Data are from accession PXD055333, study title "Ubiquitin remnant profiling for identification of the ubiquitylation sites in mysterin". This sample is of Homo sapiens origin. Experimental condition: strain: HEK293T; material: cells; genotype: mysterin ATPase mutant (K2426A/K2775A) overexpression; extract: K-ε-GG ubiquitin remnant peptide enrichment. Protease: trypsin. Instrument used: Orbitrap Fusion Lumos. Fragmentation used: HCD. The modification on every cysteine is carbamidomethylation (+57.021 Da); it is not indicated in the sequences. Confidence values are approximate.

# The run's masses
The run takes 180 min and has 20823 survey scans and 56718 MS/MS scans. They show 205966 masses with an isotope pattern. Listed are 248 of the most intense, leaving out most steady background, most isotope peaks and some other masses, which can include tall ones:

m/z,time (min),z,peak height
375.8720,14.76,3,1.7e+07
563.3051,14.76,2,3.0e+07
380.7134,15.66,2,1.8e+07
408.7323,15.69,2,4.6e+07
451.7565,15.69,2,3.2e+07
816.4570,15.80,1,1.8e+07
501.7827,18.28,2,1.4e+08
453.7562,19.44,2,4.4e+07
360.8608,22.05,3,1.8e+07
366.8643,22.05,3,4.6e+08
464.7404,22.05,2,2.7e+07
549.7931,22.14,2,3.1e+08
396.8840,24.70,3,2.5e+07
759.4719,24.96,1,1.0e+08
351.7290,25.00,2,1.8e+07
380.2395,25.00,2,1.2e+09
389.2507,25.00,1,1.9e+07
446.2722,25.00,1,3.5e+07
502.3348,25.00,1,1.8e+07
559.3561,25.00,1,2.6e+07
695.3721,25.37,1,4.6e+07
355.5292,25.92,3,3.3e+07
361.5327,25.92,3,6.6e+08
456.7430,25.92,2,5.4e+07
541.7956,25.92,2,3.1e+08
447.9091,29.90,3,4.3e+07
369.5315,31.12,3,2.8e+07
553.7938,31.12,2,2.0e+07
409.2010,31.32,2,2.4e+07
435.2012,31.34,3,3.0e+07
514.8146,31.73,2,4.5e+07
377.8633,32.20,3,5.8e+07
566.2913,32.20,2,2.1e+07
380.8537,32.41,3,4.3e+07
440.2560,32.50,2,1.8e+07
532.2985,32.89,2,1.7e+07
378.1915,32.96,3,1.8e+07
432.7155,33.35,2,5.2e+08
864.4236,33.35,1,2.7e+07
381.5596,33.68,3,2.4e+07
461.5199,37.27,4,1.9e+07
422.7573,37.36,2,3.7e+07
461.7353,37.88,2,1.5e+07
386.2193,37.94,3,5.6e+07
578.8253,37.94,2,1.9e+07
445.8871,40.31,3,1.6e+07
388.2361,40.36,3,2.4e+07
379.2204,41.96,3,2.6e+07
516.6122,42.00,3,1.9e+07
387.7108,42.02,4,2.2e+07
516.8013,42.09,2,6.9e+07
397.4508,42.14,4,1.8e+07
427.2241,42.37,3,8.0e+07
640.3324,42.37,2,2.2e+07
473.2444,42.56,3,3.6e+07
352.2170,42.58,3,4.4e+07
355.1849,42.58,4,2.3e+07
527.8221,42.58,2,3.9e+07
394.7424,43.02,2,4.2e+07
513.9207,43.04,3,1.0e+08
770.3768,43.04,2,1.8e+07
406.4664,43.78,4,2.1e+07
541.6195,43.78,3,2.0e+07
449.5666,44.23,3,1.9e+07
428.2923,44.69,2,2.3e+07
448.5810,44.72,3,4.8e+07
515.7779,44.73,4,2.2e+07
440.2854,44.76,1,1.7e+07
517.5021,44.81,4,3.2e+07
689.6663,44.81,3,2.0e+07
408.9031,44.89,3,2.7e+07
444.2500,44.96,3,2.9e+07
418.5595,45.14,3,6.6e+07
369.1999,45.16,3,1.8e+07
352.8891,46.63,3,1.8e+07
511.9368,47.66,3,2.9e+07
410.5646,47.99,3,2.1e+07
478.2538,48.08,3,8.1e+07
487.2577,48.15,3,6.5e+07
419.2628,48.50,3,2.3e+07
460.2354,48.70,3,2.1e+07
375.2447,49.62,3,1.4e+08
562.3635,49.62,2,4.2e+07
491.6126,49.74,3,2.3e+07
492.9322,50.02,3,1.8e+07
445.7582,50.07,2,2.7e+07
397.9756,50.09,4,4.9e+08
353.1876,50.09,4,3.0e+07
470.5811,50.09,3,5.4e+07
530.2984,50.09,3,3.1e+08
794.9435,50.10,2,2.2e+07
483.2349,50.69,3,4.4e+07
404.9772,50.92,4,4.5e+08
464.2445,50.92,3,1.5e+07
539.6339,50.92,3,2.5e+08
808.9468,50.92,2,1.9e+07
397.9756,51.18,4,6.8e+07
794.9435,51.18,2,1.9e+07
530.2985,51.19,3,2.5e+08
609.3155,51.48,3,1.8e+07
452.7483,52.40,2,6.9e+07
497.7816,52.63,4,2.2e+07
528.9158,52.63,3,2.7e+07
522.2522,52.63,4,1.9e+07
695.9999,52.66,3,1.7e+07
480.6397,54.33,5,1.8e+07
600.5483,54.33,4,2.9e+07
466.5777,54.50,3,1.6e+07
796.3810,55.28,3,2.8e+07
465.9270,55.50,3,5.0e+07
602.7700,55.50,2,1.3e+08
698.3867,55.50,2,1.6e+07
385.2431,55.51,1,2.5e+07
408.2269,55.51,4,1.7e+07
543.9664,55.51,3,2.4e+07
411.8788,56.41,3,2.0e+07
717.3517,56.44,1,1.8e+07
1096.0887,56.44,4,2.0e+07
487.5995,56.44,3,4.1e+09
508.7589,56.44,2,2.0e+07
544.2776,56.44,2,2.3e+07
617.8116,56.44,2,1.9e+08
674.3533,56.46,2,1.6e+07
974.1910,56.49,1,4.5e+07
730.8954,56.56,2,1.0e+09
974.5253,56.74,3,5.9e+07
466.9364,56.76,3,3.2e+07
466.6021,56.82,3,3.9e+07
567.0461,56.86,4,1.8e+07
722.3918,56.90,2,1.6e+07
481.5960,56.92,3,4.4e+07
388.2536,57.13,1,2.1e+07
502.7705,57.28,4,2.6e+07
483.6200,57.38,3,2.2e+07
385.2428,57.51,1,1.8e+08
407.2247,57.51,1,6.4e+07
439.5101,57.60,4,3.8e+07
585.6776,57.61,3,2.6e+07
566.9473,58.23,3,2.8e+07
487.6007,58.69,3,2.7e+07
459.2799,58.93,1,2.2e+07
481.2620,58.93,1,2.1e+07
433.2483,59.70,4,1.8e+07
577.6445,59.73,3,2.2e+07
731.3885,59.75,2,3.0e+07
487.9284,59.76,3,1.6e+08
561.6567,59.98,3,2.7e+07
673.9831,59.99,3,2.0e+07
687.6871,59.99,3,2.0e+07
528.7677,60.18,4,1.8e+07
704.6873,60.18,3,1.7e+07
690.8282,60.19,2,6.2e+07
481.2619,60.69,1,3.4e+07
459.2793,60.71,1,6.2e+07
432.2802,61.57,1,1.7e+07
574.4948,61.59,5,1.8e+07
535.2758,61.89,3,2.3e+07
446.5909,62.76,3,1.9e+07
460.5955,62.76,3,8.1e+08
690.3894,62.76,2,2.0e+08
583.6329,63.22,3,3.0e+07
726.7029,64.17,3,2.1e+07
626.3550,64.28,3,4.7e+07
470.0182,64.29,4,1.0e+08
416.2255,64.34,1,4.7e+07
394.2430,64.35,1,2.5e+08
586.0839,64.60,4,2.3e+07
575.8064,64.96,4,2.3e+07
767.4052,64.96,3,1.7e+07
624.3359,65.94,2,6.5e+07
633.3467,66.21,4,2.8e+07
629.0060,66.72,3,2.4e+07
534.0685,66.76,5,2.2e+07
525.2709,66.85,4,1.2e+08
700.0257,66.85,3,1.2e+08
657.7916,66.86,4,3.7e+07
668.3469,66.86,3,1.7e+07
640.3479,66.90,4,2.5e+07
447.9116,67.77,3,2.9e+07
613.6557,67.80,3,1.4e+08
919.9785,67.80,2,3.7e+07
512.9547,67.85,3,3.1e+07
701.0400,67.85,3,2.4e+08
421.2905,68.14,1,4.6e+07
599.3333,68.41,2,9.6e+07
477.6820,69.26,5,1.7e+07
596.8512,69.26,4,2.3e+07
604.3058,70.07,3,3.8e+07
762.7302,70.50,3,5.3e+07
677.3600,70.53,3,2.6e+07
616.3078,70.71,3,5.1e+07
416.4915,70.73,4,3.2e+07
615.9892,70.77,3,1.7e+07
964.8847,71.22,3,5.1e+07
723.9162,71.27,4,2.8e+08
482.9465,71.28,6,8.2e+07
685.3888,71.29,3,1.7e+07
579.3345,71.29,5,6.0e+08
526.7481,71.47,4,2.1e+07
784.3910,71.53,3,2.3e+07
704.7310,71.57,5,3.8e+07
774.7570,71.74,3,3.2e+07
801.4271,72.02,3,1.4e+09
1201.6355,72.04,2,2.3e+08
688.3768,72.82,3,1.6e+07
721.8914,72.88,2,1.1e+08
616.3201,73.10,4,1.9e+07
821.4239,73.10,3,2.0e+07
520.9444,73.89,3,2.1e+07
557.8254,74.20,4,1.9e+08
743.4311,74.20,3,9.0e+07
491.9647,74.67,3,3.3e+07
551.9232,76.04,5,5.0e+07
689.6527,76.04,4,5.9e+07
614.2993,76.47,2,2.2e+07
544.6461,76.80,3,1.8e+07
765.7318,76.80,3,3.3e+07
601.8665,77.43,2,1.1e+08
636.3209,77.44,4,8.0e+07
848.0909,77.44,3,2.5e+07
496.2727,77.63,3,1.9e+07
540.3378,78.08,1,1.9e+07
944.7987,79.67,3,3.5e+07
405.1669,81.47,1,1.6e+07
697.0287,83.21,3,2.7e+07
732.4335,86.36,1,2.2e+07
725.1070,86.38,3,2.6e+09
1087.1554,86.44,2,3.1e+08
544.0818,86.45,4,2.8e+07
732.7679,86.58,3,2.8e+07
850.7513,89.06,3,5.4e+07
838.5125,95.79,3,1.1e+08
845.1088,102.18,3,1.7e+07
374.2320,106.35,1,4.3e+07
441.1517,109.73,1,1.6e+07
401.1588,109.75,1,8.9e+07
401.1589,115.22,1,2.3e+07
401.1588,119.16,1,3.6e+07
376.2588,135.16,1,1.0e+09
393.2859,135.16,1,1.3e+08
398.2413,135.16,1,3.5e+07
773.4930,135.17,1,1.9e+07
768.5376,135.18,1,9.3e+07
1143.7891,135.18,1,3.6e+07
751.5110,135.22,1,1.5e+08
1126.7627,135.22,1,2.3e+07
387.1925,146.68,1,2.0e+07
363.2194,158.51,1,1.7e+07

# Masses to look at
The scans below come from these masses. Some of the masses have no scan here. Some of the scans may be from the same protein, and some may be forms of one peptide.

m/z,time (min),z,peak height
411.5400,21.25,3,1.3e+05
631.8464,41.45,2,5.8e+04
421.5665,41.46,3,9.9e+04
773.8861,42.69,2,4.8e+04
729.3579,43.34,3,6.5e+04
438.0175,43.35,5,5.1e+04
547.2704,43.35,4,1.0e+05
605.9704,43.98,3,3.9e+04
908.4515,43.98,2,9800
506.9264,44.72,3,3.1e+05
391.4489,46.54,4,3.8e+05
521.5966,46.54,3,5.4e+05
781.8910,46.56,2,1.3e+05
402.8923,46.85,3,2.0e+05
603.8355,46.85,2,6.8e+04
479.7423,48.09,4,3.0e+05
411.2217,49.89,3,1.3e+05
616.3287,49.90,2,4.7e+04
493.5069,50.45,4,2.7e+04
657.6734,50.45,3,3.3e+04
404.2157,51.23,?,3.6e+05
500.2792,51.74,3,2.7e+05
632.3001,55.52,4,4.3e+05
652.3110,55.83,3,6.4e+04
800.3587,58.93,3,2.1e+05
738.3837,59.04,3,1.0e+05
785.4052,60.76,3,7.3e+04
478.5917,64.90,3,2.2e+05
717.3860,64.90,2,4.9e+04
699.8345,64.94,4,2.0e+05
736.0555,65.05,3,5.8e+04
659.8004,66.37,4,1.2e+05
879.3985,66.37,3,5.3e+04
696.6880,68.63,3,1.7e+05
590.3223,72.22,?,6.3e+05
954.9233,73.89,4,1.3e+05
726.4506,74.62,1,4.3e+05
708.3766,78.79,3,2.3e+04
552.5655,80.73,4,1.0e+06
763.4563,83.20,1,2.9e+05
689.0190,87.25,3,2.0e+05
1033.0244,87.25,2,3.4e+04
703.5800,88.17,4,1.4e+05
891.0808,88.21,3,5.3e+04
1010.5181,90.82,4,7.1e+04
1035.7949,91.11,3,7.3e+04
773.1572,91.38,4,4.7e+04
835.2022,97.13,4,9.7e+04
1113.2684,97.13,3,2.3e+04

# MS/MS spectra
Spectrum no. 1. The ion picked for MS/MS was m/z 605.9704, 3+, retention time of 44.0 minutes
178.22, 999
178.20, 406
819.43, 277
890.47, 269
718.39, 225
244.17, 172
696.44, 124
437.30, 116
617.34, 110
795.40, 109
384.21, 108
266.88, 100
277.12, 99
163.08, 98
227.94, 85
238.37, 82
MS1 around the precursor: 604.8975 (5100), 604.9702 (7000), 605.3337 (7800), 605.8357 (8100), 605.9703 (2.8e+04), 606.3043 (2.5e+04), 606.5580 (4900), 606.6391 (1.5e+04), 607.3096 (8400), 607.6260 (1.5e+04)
Best candidate: HMGGAK(gg)VMATTGGTNLR
ID confidence: good
Protein: Probable ATP-dependent RNA helicase DDX6 (DDX6, P26196)
Ions assigned: y6 (617.34), y7 (718.39), y8 (819.43), y9 (890.47), b7 (795.40)

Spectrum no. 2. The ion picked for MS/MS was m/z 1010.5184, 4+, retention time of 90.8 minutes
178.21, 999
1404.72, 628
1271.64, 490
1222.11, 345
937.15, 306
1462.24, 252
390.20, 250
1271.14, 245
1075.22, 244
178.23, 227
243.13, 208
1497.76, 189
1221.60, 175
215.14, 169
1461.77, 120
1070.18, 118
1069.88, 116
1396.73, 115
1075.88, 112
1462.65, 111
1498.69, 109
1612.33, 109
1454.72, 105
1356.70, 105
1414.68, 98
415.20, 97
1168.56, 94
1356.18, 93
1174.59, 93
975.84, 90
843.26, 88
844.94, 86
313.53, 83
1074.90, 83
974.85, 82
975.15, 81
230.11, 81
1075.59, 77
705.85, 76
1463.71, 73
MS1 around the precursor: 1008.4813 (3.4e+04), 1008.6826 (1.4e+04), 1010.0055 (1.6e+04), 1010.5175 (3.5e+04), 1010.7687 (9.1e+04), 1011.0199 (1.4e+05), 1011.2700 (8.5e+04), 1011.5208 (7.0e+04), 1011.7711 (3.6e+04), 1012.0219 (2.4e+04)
Best candidate: EIFISNITQANPGIVTCLENHPHK(gg)LETGQFLTFR
ID confidence: tentative
Protein: Ubiquitin-like modifier-activating enzyme 6 (UBA6, A0AVT1), if the peptide is right
Ions assigned: y19(2+) (1221.60), y20(2+) (1271.14), y23(2+) (1404.72), b2 (243.13), b3 (390.20), b25-18(2+) (1462.24), a2 (215.14), internal-TQAN (415.20), y19(2+) M+1 (1222.11), y20(2+) M+1 (1271.64)

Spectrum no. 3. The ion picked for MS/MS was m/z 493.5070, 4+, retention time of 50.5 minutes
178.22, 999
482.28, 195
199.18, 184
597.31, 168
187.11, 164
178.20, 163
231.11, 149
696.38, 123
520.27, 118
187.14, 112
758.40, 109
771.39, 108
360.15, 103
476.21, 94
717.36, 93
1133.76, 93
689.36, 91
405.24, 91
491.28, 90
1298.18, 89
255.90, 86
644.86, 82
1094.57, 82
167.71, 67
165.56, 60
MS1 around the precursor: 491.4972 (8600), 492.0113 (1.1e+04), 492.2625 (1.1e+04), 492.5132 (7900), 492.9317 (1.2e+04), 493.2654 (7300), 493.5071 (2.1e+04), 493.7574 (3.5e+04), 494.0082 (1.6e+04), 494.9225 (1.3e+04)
Best candidate: EFTQQNK(gg)ATLVDHGIR
ID confidence: good
Protein: Acetyl-CoA carboxylase 1 (ACACA, Q13085)
Ions assigned: y4 (482.28), y5 (597.31), y6 (696.38), y7(2+) (405.24), y9(2+) (491.28), b3-18 (360.15)

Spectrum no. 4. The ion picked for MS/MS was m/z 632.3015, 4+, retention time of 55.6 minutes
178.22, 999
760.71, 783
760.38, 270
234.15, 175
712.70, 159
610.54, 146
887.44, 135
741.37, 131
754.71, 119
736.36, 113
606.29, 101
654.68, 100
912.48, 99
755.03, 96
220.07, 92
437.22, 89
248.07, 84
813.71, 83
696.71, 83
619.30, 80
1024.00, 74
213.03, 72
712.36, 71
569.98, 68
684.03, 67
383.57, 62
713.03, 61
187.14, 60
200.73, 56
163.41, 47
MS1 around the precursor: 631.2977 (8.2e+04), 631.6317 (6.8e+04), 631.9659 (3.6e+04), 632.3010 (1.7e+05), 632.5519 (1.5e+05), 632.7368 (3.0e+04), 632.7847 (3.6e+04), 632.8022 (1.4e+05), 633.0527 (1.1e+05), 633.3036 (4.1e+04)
Best candidate: SCGSSSHENRPLDLLHK(gg)MESK
ID confidence: good
Protein: E3 ubiquitin-protein ligase HUWE1 (HUWE1, Q7Z6Z7)
Ions assigned: y2 (234.15), y5 (736.36), y6(2+) (437.22), y14(2+) (912.48), y17(3+) (712.36), y18(3+) (741.37), y19(3+) (760.38), y20(3+) (813.71), y20(4+) (610.54), b2 (248.07), a2 (220.07)

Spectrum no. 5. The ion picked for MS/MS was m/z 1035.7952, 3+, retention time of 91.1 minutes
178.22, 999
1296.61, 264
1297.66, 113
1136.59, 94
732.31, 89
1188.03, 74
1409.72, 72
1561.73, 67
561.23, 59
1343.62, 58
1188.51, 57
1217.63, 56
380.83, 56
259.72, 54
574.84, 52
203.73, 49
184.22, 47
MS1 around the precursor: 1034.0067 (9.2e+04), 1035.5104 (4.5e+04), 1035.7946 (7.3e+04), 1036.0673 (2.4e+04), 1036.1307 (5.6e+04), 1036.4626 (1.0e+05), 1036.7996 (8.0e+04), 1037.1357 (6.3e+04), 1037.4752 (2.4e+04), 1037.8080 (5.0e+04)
Best candidate: GNK(gg)ACSPCSSQSSSSGICTDFWDLLVK
ID confidence: tentative
Protein: E3 ubiquitin-protein ligase HUWE1 (HUWE1, Q7Z6Z7), if the peptide is right
Ions assigned: y9 (1136.59), y10 (1296.61), y11 (1409.72), b6 (732.31)

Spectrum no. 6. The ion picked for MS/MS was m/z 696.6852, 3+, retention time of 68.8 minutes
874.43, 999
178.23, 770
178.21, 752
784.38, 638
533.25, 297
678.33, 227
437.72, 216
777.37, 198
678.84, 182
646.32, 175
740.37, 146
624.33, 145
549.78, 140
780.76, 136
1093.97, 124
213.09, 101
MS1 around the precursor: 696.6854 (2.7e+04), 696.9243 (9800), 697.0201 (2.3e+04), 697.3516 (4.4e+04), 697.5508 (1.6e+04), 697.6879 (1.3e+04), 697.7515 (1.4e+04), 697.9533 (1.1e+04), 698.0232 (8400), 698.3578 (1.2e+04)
Best candidate: QAMK(gg)AILTDQPMICTPR
ID confidence: good
Protein: Retinol dehydrogenase 10 (RDH10, Q8IZV5)
Ions assigned: y4 (533.25), y5 (646.32), y6 (777.37), y7 (874.43), y7(2+) (437.72), b6-17 (740.37)

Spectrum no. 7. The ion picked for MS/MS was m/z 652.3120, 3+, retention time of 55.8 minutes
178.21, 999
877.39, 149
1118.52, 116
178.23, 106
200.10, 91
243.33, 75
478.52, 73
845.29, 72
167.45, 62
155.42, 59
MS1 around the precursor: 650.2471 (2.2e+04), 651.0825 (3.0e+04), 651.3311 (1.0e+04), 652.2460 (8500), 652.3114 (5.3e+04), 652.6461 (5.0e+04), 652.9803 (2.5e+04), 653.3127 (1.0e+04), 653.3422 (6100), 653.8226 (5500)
Best candidate: AQMTK(gg)YLQSNSNNWR
ID confidence: tentative
Protein: E3 ubiquitin-protein ligase HUWE1 (HUWE1, Q7Z6Z7), if the peptide is right
Ions assigned: y7 (877.39), y9 (1118.52), b2 (200.10)

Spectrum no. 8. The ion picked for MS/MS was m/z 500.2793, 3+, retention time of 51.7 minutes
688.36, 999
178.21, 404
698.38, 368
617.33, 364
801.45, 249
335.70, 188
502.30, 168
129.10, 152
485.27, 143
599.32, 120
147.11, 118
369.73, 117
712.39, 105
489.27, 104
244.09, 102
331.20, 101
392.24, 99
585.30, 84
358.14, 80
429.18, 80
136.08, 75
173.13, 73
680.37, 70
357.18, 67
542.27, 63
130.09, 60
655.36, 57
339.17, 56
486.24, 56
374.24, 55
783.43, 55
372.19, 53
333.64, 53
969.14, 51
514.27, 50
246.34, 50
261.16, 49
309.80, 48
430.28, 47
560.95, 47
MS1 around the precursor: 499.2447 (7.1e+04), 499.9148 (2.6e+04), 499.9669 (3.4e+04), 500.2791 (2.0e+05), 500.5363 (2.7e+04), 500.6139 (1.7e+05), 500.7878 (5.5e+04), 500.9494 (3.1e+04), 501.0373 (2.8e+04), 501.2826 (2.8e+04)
Best candidate: VGGK(gg)ELLADQNLK
ID confidence: firm
Protein: Ribosomal RNA processing protein 1 homolog B (RRP1B, Q14684)
Ions assigned: y1 (147.11), y3 (374.24), y4 (502.30), y5 (617.33), y6 (688.36), y7 (801.45), b5 (585.30), b6 (698.38), y1-17 (130.09), y4-17 (485.27), y5-18 (599.32), y7-18 (783.43), b6-18 (680.37), a2 (129.10), internal-DQ (244.09), internal-DQN (358.14), internal-K(gg)E (372.19)

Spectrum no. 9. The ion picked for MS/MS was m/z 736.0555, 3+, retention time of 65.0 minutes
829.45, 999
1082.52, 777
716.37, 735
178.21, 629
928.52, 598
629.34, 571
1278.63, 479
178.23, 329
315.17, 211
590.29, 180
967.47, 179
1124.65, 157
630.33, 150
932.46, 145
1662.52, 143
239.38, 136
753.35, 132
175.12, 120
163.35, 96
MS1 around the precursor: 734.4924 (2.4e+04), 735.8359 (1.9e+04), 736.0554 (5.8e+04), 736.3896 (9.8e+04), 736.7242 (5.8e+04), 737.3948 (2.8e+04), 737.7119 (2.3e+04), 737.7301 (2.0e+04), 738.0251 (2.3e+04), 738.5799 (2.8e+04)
Best candidate: KYEQGFITDPVVLSPK(gg)DR
ID confidence: good
Protein: Inosine-5'-monophosphate dehydrogenase 2 (IMPDH2, P12268)
Ions assigned: y1 (175.12), y4 (629.34), y4(2+) (315.17), y5 (716.37), y6 (829.45), y7 (928.52), y9 (1124.65), b6 (753.35), b9 (1082.52), b10(2+) (590.29), b11 (1278.63)

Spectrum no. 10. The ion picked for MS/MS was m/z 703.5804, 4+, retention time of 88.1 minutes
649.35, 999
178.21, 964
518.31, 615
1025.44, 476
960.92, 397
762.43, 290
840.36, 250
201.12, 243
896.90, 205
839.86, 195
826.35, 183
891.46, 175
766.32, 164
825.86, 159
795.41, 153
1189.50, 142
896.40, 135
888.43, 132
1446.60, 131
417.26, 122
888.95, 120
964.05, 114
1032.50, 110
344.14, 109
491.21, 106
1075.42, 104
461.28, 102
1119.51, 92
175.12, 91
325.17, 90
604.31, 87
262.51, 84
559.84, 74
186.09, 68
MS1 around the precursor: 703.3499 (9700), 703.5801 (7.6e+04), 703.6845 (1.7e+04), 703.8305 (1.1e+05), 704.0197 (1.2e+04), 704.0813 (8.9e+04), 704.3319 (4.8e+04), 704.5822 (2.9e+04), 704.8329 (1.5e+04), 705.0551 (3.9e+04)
Best candidate: DIDFLKEEEHDCFLEEIMTK(gg)R
ID confidence: firm
Protein: Inosine-5'-monophosphate dehydrogenase 2 (IMPDH2, P12268)
Ions assigned: y1 (175.12), y2 (417.26), y3 (518.31), y4 (649.35), y4(2+) (325.17), y5 (762.43), y6 (891.46), b3 (344.14), b4 (491.21), b9 (1119.51), b12(2+) (766.32), b13(2+) (839.86), b14(2+) (896.40), b15(2+) (960.92), b16(2+) (1025.44), b19-17(2+) (1189.50), a2 (201.12), b13(2+) M+1 (840.36), b14(2+) M+1 (896.90)

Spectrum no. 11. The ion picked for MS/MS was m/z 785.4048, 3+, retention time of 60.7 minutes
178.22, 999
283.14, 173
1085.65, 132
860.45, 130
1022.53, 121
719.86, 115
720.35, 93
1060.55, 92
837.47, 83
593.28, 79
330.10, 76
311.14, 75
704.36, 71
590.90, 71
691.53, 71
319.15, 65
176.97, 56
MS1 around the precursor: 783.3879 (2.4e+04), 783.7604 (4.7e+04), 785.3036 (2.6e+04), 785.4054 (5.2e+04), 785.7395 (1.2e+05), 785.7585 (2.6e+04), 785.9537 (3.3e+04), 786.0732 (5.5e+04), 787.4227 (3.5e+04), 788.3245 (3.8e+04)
Best candidate: YFSEADK(gg)IKVAQGVSGAVQDK
ID confidence: speculative
Alternative assignments: YFSEADKIK(gg)VAQGVSGAVQDK [speculative]
The site of the modification is ambiguous.
Protein: Inosine-5'-monophosphate dehydrogenase 2 (IMPDH2, P12268), if the peptide is right
Ions assigned (best match): y7 (704.36), y9 (860.45), y19(2+) (1022.53), b2 (311.14), a2 (283.14)

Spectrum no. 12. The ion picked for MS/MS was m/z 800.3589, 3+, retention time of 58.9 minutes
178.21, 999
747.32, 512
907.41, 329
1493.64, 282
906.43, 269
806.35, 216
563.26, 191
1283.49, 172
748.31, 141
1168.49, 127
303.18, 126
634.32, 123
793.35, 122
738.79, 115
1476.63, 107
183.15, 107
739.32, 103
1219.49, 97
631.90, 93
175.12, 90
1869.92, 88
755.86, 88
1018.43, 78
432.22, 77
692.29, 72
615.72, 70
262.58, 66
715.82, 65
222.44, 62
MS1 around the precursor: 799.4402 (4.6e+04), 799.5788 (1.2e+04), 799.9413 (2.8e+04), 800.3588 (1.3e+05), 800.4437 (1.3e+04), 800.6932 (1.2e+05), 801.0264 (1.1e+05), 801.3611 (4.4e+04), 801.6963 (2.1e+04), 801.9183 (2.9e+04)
Best candidate: SGQDYK(gg)IPIDNM(ox)TNEMEQR
ID confidence: firm
Protein: Integrator complex subunit 7 (INTS7, Q9NVH2)
Ions assigned: y1 (175.12), y2 (303.18), y3 (432.22), y4 (563.26), y5 (692.29), y6 (806.35), y7 (907.41), y9 (1168.49), y10 (1283.49), y12 (1493.64), y12(2+) (747.32), b6 (793.35), b7 (906.43), y10-64 (1219.49), y12-17 (1476.63), internal-DYK(gg)I (634.32)

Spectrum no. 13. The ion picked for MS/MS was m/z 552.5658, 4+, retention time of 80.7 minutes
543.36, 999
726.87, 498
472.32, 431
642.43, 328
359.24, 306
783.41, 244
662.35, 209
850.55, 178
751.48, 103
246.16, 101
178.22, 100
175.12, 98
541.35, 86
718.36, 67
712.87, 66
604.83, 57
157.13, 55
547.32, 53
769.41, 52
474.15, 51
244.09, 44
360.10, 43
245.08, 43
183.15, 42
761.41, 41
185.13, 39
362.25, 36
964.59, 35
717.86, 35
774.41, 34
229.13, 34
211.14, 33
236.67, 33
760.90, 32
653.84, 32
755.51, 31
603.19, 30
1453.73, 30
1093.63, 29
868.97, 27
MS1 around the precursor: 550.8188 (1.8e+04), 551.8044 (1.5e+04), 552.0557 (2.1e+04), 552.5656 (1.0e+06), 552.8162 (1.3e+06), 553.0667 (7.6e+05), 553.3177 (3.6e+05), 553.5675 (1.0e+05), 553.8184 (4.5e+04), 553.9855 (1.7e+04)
Best candidate: KGK(gg)LPIVNEDDELVAIIAR
ID confidence: fair
Alternative assignments: K(gg)GKLPIVNEDDELVAIIAR [speculative]
The site of the modification is ambiguous.
Protein: Inosine-5'-monophosphate dehydrogenase 2 (IMPDH2, P12268)
Ions assigned (best match): y1 (175.12), y2 (246.16), y3 (359.24), y4 (472.32), y4(2+) (236.67), y5 (543.36), y6 (642.43), y7 (755.51), b4 (541.35), b6 (751.48), b7 (850.55), b8 (964.59), b9 (1093.63), b9(2+) (547.32), b10(2+) (604.83), b11(2+) (662.35), b12(2+) (726.87), b13(2+) (783.41), y2-17 (229.13), b11-17(2+) (653.84), b12-18(2+) (717.86), b12-17(2+) (718.36), b13-18(2+) (774.41), internal-AI-28 (157.13), internal-LP-28 (183.15), internal-AI (185.13), internal-LP (211.14), internal-NE (244.09), internal-ED (245.08), internal-EDD (360.10), internal-NEDD (474.15)

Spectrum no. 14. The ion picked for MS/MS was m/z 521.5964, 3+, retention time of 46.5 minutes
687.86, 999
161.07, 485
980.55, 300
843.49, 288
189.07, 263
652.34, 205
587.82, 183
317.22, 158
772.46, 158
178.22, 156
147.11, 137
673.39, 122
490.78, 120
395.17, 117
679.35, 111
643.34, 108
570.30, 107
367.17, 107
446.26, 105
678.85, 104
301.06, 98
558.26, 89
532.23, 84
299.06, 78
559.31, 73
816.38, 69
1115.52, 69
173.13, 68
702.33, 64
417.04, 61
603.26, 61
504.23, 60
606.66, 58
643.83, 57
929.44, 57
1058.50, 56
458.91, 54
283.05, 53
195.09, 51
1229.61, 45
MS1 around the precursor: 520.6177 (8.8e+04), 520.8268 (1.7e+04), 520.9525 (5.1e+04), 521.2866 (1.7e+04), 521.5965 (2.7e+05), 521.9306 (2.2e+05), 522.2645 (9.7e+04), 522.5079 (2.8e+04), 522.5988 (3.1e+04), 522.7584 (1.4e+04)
Best candidate: GMAEGHHAVNIEGLK
ID confidence: firm
Protein: KN motif and ankyrin repeat domain-containing protein 1 (KANK1, Q14678)
Ions assigned: y1 (147.11), y3 (317.22), y4 (446.26), y6 (673.39), y7 (772.46), y8 (843.49), y9 (980.55), y9(2+) (490.78), y10(2+) (559.31), y11(2+) (587.82), y12(2+) (652.34), y13(2+) (687.86), y13(3+) (458.91), b2 (189.07), y12-18(2+) (643.34), y12-17(2+) (643.83), y13-18(2+) (678.85), a2 (161.07), internal-GH (195.09), internal-AEGH (395.17), y13-18(2+) M+1 (679.35)

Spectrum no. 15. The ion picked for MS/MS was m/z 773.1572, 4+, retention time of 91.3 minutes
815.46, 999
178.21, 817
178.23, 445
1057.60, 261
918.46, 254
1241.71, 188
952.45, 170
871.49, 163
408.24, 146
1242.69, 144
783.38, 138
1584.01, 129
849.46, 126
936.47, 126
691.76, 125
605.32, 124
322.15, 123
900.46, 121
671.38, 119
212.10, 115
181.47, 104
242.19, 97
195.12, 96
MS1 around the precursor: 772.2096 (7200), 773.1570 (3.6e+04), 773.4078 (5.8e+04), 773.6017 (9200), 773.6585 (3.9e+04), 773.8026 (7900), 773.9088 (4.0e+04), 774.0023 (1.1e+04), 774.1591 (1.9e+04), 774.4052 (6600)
Best candidate: VPHSLDLSSPNMANTVNAALK(gg)PLETLSR
ID confidence: tentative
Protein: E3 ubiquitin-protein ligase HUWE1 (HUWE1, Q7Z6Z7), if the peptide is right
Ions assigned: y5 (605.32), y7 (815.46), y7(2+) (408.24), y8 (1057.60), y10 (1241.71), b8 (849.46), b9 (936.47), b9-18 (918.46), internal-PN (212.10), internal-PHS (322.15)

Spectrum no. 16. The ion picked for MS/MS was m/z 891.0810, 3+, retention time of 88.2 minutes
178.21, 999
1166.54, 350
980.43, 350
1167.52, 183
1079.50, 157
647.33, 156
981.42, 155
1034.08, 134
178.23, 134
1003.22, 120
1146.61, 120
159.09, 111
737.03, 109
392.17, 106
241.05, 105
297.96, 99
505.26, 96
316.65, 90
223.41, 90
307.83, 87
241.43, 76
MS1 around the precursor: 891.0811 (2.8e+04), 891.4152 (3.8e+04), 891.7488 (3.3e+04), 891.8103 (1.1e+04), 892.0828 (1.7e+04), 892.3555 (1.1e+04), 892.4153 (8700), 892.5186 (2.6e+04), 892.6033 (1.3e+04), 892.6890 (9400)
Best candidate: MESK(gg)SSNQLSWLSVSMDAALGCR
ID confidence: good
Protein: E3 ubiquitin-protein ligase HUWE1 (HUWE1, Q7Z6Z7)
Ions assigned: y3 (392.17), y4 (505.26), y6 (647.33), y9 (980.43), y10 (1079.50), y11 (1166.54), imm. W (159.09)

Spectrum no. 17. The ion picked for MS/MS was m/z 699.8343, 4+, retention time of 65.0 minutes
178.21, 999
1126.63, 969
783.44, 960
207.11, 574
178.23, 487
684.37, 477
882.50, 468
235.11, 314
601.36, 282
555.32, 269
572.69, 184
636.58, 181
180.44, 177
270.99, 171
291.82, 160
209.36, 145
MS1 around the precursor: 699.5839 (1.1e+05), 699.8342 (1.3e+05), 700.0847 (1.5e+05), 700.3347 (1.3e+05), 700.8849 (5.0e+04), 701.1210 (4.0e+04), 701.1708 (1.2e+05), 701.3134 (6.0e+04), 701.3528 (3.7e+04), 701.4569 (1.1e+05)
Best candidate: no reliable match

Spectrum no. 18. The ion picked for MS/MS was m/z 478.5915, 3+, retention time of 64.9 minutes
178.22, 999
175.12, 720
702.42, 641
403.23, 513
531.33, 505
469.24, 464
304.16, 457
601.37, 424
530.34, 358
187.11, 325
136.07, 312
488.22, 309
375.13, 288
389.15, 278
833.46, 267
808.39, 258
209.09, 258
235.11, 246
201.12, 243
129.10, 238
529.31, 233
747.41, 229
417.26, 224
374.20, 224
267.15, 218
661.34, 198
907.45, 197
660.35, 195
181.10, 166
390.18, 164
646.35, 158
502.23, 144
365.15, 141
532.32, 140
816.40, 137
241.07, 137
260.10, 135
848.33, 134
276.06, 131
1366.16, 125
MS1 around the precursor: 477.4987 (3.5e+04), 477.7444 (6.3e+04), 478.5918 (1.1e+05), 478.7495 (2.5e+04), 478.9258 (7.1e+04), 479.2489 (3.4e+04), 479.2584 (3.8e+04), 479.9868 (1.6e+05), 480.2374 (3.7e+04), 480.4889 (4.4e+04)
Best candidate: VCDLIMTAIK(gg)R
ID confidence: firm
Protein: E3 ubiquitin-protein ligase HUWE1 (HUWE1, Q7Z6Z7)
Ions assigned: y1 (175.12), y2 (417.26), y3 (530.34), y4 (601.37), y5 (702.42), y6 (833.46), b2 (260.10), b3 (375.13), b4 (488.22), internal-CDL (389.15), internal-CDLI (502.23)

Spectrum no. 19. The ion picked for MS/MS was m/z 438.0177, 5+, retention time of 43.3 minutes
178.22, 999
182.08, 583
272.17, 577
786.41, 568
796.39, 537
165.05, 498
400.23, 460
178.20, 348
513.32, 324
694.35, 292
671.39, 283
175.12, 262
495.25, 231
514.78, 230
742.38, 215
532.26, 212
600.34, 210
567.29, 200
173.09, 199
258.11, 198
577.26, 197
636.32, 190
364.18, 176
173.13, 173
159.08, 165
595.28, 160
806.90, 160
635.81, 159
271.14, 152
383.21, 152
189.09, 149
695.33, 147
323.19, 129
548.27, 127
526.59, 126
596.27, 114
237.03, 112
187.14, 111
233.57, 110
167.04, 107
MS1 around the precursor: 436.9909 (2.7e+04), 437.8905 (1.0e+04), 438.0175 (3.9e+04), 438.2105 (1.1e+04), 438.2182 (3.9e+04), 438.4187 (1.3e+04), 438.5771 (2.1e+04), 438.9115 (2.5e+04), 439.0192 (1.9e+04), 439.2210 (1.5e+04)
Best candidate: TSSAQVEGGVHSLHSYEK(gg)R
ID confidence: good
Protein: Inosine-5'-monophosphate dehydrogenase 2 (IMPDH2, P12268)
Ions assigned: y1 (175.12), y5 (796.39), y8(2+) (567.29), y9(2+) (635.81), y12(2+) (742.38), y12(3+) (495.25), y13(2+) (806.90), b2 (189.09), y2-17 (400.23), b3-18 (258.11)

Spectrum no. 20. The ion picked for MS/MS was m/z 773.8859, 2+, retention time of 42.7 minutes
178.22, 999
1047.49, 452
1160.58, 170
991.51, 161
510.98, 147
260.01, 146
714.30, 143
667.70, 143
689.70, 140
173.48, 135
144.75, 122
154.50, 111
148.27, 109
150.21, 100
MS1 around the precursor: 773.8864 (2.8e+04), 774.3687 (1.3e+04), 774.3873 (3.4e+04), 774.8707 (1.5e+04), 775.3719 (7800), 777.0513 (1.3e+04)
Best candidate: SGK(gg)LGEQCEAVVR
ID confidence: tentative
Protein: Integrator complex subunit 7 (INTS7, Q9NVH2), if the peptide is right
Ions assigned: y9 (1047.49), y10 (1160.58)

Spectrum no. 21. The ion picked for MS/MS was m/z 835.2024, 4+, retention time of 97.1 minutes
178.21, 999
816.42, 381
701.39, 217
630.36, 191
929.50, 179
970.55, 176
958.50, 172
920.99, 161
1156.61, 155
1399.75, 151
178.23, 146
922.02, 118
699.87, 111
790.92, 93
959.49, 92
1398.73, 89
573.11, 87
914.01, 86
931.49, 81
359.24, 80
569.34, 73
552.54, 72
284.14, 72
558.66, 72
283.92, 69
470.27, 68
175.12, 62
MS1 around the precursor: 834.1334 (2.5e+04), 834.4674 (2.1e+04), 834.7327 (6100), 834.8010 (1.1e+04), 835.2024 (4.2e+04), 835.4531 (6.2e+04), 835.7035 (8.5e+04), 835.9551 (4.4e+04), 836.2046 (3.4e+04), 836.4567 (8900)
Best candidate: DKYPNLQVIGGNVVTAAQAK(gg)NLIDAGVDALR
ID confidence: good
Protein: Inosine-5'-monophosphate dehydrogenase 2 (IMPDH2, P12268)
Ions assigned: y1 (175.12), y3 (359.24), y6 (630.36), y7 (701.39), y8 (816.42), y9 (929.50), y11 (1156.61), y17(2+) (920.99), y18(2+) (970.55), b8 (958.50), b13 (1398.73), b13(2+) (699.87), b15-18(2+) (790.92)

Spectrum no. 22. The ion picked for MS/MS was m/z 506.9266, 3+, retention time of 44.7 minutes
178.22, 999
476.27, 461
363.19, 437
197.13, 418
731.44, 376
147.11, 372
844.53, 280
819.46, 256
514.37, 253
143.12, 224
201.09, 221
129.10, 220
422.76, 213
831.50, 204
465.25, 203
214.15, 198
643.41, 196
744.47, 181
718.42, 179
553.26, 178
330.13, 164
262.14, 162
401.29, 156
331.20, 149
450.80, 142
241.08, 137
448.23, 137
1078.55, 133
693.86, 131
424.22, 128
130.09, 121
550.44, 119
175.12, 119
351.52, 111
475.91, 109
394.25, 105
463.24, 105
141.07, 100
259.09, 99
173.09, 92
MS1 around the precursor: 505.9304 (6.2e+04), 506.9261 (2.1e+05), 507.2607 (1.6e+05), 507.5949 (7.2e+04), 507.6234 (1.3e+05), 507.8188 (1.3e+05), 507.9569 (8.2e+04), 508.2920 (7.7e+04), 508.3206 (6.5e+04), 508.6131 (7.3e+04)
Best candidate: QLAEEETK(gg)ITDK
ID confidence: firm
Protein: E3 ubiquitin-protein ligase HUWE1 (HUWE1, Q7Z6Z7)
Ions assigned: y1 (147.11), y2 (262.14), y3 (363.19), y4 (476.27), y5 (718.42), y6 (819.46), y1-18 (129.10), y1-17 (130.09), y3-18(2+) (173.09), b4-18 (424.22), b5-18 (553.26), a2 (214.15), internal-AEE (330.13)

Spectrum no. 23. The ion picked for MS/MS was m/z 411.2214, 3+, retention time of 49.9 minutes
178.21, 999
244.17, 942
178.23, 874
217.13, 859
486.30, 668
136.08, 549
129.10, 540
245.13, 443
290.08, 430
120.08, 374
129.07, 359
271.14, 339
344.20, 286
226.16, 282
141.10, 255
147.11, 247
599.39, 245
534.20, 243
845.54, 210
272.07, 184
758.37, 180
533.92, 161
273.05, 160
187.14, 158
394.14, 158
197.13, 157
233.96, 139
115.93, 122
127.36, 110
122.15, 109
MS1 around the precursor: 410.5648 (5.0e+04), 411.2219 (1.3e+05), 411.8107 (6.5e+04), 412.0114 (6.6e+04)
Best candidate: ECPFVIK(gg)PK
ID confidence: firm
Protein: E3 ubiquitin-protein ligase HUWE1 (HUWE1, Q7Z6Z7)
Ions assigned: y1 (147.11), y2 (244.17), y3 (486.30), y4 (599.39), y6 (845.54), b2 (290.08), b4 (534.20), y1-18 (129.10), y2-18 (226.16), b2-18 (272.07), internal-PFV (344.20), imm. F (120.08)

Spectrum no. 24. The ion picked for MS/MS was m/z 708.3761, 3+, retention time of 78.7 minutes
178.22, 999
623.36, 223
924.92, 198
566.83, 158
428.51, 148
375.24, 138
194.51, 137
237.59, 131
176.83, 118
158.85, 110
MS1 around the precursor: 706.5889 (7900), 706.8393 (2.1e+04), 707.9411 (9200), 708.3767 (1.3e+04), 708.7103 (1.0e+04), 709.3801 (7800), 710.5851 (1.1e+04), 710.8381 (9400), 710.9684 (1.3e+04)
Best candidate: VIK(gg)FLGDEQDQITFVTR
ID confidence: tentative
Protein: E3 ubiquitin-protein ligase HUWE1 (HUWE1, Q7Z6Z7), if the peptide is right
Ions assigned: y3 (375.24), y5 (623.36)

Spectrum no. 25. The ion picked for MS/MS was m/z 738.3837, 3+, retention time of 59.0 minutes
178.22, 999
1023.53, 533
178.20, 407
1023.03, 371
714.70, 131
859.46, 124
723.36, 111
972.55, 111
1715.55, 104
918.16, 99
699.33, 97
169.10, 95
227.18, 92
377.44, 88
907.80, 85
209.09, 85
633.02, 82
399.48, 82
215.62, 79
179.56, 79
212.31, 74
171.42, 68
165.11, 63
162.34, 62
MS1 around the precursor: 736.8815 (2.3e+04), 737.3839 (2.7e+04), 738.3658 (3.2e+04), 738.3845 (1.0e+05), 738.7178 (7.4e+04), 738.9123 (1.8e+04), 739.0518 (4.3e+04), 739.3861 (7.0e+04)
Best candidate: APPNATLEHFYLTSGK(gg)QPK
ID confidence: tentative
Alternative assignments: APPNATLEHFYLTSGKQPK(gg) [speculative]
The site of the modification is ambiguous.
Protein: Ceramide synthase 2 (CERS2, Q96G23), if the peptide is right
Ions assigned (best match): y7 (859.46), y8 (972.55), y17(2+) (1023.03), y18(3+) (714.70), b2 (169.10), y17(2+) M+1 (1023.53)

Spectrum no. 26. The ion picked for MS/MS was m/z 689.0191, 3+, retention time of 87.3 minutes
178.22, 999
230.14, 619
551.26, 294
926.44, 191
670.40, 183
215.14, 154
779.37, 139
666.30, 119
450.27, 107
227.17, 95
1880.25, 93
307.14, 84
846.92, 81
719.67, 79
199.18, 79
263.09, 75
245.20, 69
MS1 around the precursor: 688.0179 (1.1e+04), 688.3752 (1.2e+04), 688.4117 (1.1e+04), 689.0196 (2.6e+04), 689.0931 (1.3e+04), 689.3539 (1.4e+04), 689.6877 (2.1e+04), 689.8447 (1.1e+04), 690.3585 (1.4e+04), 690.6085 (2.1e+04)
Best candidate: ELLADQNLK(gg)FIDPFCK
ID confidence: good
Protein: Ribosomal RNA processing protein 1 homolog B (RRP1B, Q14684)
Ions assigned: y2 (307.14), y4 (551.26), y5 (666.30), y6 (779.37), y7 (926.44), a2 (215.14)

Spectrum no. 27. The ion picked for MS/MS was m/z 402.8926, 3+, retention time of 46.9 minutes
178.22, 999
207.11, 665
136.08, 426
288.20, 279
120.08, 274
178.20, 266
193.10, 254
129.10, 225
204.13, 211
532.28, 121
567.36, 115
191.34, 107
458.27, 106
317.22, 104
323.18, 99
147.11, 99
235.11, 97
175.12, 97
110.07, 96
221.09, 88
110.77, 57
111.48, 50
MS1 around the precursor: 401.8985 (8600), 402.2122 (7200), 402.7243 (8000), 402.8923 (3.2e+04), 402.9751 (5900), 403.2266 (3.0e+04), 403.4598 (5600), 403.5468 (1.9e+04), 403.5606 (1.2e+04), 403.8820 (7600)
Best candidate: SFYK(gg)HILGK
ID confidence: good
Protein: E3 ubiquitin-protein ligase HUWE1 (HUWE1, Q7Z6Z7)
Ions assigned: y1 (147.11), y2 (204.13), y3 (317.22), y5 (567.36), b2 (235.11), y1-18 (129.10), a2 (207.11), imm. H (110.07), imm. F (120.08), imm. Y (136.08)

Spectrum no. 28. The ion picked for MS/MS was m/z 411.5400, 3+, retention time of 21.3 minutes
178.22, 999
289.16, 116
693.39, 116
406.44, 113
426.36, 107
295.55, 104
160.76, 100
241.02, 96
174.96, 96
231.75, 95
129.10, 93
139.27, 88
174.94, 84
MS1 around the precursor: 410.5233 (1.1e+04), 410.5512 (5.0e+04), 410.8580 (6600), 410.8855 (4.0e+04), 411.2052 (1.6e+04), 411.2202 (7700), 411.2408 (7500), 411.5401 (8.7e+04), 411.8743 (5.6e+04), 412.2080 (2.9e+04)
Best candidate: KSPEEMK(gg)NR
ID confidence: tentative
Alternative assignments: K(gg)SPEEMKNR [speculative]
The site of the modification is ambiguous.
Protein: E3 ubiquitin-protein ligase HUWE1 (HUWE1, Q7Z6Z7), if the peptide is right
Ions assigned (best match): y2 (289.16)

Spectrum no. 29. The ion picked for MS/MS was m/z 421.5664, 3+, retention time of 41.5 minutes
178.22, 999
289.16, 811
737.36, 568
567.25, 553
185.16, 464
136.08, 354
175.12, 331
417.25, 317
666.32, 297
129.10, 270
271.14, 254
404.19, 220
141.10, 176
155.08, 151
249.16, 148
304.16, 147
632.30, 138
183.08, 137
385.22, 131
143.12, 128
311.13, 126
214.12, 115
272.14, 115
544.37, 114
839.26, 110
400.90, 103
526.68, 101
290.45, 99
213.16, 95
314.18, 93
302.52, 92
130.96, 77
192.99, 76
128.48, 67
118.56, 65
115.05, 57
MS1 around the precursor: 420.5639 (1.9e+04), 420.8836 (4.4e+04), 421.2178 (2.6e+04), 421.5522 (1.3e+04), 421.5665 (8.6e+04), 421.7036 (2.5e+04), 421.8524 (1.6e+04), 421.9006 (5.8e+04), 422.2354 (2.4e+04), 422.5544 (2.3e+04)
Best candidate: IVAK(gg)AVYDNR
ID confidence: firm
Protein: E3 ubiquitin-protein ligase HUWE1 (HUWE1, Q7Z6Z7)
Ions assigned: y1 (175.12), y2 (289.16), y3 (404.19), y4 (567.25), y5 (666.32), y6 (737.36), b2 (213.16), y2-17 (272.14), a2 (185.16), internal-AK(gg) (314.18), imm. Y (136.08)

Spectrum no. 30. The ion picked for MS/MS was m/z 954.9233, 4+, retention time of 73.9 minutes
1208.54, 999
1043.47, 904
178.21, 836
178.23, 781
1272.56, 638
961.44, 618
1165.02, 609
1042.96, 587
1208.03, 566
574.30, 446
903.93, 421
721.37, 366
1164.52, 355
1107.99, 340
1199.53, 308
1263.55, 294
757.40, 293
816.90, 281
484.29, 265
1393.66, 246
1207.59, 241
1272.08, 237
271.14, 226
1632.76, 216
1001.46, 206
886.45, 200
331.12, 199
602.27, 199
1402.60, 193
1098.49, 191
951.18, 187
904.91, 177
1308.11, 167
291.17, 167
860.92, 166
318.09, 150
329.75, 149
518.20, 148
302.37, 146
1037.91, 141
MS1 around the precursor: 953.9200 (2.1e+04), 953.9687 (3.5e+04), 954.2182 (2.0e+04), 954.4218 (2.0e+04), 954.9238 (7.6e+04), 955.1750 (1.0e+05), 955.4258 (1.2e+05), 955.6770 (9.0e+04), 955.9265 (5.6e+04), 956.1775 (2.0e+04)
Best candidate: IK(gg)QCLEDSDAGASNEYDSSPAAWNKEDFPWSGK
ID confidence: firm
Protein: ATP-dependent DNA helicase Q1 (RECQL, P46063)
Ions assigned: y3 (291.17), y5 (574.30), y6 (721.37), y10 (1207.59), y11 (1393.66), y14 (1632.76), y14(2+) (816.90), y16(2+) (903.93), y17(2+) (961.44), y18(2+) (1042.96), y20(2+) (1164.52), y21(2+) (1208.03), y23(2+) (1272.08), b3 (484.29), b5 (757.40), b6 (886.45), b7 (1001.46), b9(2+) (602.27), b12 (1402.60), y19-18(2+) (1098.49), y21-17(2+) (1199.53), y23-17(2+) (1263.55), internal-DSD (318.09), internal-SNE (331.12), y18(2+) M+1 (1043.47), y20(2+) M+1 (1165.02), y21(2+) M+1 (1208.54)

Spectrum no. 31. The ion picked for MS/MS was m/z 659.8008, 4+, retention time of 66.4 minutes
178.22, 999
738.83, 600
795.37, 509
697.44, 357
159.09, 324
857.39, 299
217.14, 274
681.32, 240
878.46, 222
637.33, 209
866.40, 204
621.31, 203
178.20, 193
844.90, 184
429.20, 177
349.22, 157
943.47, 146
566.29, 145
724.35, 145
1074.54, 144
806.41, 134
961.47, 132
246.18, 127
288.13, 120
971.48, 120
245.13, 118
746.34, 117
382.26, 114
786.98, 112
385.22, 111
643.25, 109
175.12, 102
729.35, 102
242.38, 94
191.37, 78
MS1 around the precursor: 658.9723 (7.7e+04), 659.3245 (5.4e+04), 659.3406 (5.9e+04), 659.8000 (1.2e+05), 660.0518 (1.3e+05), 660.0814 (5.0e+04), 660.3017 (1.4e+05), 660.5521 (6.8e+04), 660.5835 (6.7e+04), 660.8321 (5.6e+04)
Best candidate: WTEECK(gg)VLDAESMHDCVSVVK
ID confidence: good
Protein: E3 ubiquitin-protein ligase HUWE1 (HUWE1, Q7Z6Z7)
Ions assigned: y2 (246.18), y7 (806.41), y8 (943.47), y12(2+) (681.32), y13(2+) (738.83), y14(2+) (795.37), y15(2+) (844.90), b2 (288.13), internal-LDAE (429.20), imm. W (159.09)

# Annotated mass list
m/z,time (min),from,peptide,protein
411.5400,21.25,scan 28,KSPEEMK(gg)NR (uncertain),"HUWE1, if the peptide is right"
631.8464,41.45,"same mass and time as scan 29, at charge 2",IVAK(gg)AVYDNR,HUWE1
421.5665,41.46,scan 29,IVAK(gg)AVYDNR,HUWE1
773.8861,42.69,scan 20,SGK(gg)LGEQCEAVVR (uncertain),"INTS7, if the peptide is right"
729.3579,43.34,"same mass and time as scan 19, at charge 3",TSSAQVEGGVHSLHSYEK(gg)R,IMPDH2
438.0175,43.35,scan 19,TSSAQVEGGVHSLHSYEK(gg)R,IMPDH2
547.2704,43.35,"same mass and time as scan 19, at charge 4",TSSAQVEGGVHSLHSYEK(gg)R,IMPDH2
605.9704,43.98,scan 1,HMGGAK(gg)VMATTGGTNLR,DDX6
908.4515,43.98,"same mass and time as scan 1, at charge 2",HMGGAK(gg)VMATTGGTNLR,DDX6
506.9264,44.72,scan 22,QLAEEETK(gg)ITDK,HUWE1
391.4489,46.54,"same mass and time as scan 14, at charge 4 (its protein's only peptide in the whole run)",GMAEGHHAVNIEGLK,KANK1 (rests on one peptide)
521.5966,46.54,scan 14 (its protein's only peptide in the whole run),GMAEGHHAVNIEGLK,KANK1 (rests on one peptide)
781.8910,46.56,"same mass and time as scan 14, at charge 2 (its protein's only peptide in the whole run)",GMAEGHHAVNIEGLK,KANK1 (rests on one peptide)
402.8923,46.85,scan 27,SFYK(gg)HILGK,HUWE1
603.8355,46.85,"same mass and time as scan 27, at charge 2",SFYK(gg)HILGK,HUWE1
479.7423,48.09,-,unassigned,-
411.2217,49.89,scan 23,ECPFVIK(gg)PK,HUWE1
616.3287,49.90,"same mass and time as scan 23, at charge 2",ECPFVIK(gg)PK,HUWE1
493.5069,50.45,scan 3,EFTQQNK(gg)ATLVDHGIR,ACACA
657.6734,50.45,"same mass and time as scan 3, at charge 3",EFTQQNK(gg)ATLVDHGIR,ACACA
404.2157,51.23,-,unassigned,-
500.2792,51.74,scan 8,VGGK(gg)ELLADQNLK,RRP1B
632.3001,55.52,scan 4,SCGSSSHENRPLDLLHK(gg)MESK,HUWE1
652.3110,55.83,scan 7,AQMTK(gg)YLQSNSNNWR (uncertain),"HUWE1, if the peptide is right"
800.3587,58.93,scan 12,SGQDYK(gg)IPIDNM(ox)TNEMEQR,INTS7
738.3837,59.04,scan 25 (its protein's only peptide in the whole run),APPNATLEHFYLTSGK(gg)QPK (only a guess),"CERS2, if the peptide is right (rests on one peptide)"
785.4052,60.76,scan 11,YFSEADK(gg)IKVAQGVSGAVQDK (only a guess),"IMPDH2, if the peptide is right"
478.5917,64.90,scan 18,VCDLIMTAIK(gg)R,HUWE1
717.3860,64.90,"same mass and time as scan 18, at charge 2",VCDLIMTAIK(gg)R,HUWE1
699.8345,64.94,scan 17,unassigned,-
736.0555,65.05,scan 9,KYEQGFITDPVVLSPK(gg)DR,IMPDH2
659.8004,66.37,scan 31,WTEECK(gg)VLDAESMHDCVSVVK,HUWE1
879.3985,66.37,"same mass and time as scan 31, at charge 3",WTEECK(gg)VLDAESMHDCVSVVK,HUWE1
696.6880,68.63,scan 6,QAMK(gg)AILTDQPMICTPR,RDH10
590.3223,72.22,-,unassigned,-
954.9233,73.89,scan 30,IK(gg)QCLEDSDAGASNEYDSSPAAWNKEDFPWSGK,RECQL
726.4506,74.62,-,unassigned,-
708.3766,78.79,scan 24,VIK(gg)FLGDEQDQITFVTR (uncertain),"HUWE1, if the peptide is right"
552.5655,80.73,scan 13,KGK(gg)LPIVNEDDELVAIIAR (site uncertain),IMPDH2
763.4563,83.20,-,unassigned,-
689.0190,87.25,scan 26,ELLADQNLK(gg)FIDPFCK,RRP1B
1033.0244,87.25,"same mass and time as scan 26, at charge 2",ELLADQNLK(gg)FIDPFCK,RRP1B
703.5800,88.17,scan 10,DIDFLKEEEHDCFLEEIMTK(gg)R,IMPDH2
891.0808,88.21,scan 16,MESK(gg)SSNQLSWLSVSMDAALGCR,HUWE1
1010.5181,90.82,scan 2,EIFISNITQANPGIVTCLENHPHK(gg)LETGQFLTFR (uncertain),"UBA6, if the peptide is right"
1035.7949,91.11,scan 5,GNK(gg)ACSPCSSQSSSSGICTDFWDLLVK (uncertain),"HUWE1, if the peptide is right"
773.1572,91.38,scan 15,VPHSLDLSSPNMANTVNAALK(gg)PLETLSR (uncertain),"HUWE1, if the peptide is right"
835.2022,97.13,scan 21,DKYPNLQVIGGNVVTAAQAK(gg)NLIDAGVDALR,IMPDH2
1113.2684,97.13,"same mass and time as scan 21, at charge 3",DKYPNLQVIGGNVVTAAQAK(gg)NLIDAGVDALR,IMPDH2

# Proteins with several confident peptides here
- Scans 4, 16, 18, 22, 23, 27, 29 and 31: 8 peptides of E3 ubiquitin-protein ligase HUWE1 (HUWE1, Q7Z6Z7). These scans cover residues 470-478, 1461-1471, 2651-2671, 2696-2707, 3258-3297, 4113-4122 and 4131-4139 of its 4374 residues. Scans 5, 7, 15, 24 and 28 may belong here too.
- Scans 8 and 26: 2 peptides of Ribosomal RNA processing protein 1 homolog B (RRP1B, Q14684). These scans cover residues 179-198 of its 758 residues.
- Scans 9, 10, 13, 19 and 21: 5 peptides of Inosine-5'-monophosphate dehydrogenase 2 (IMPDH2, P12268). These scans cover residues 109-126, 162-182, 206-224, 292-322 and 494-512 of its 514 residues. Scan 11 may belong here too.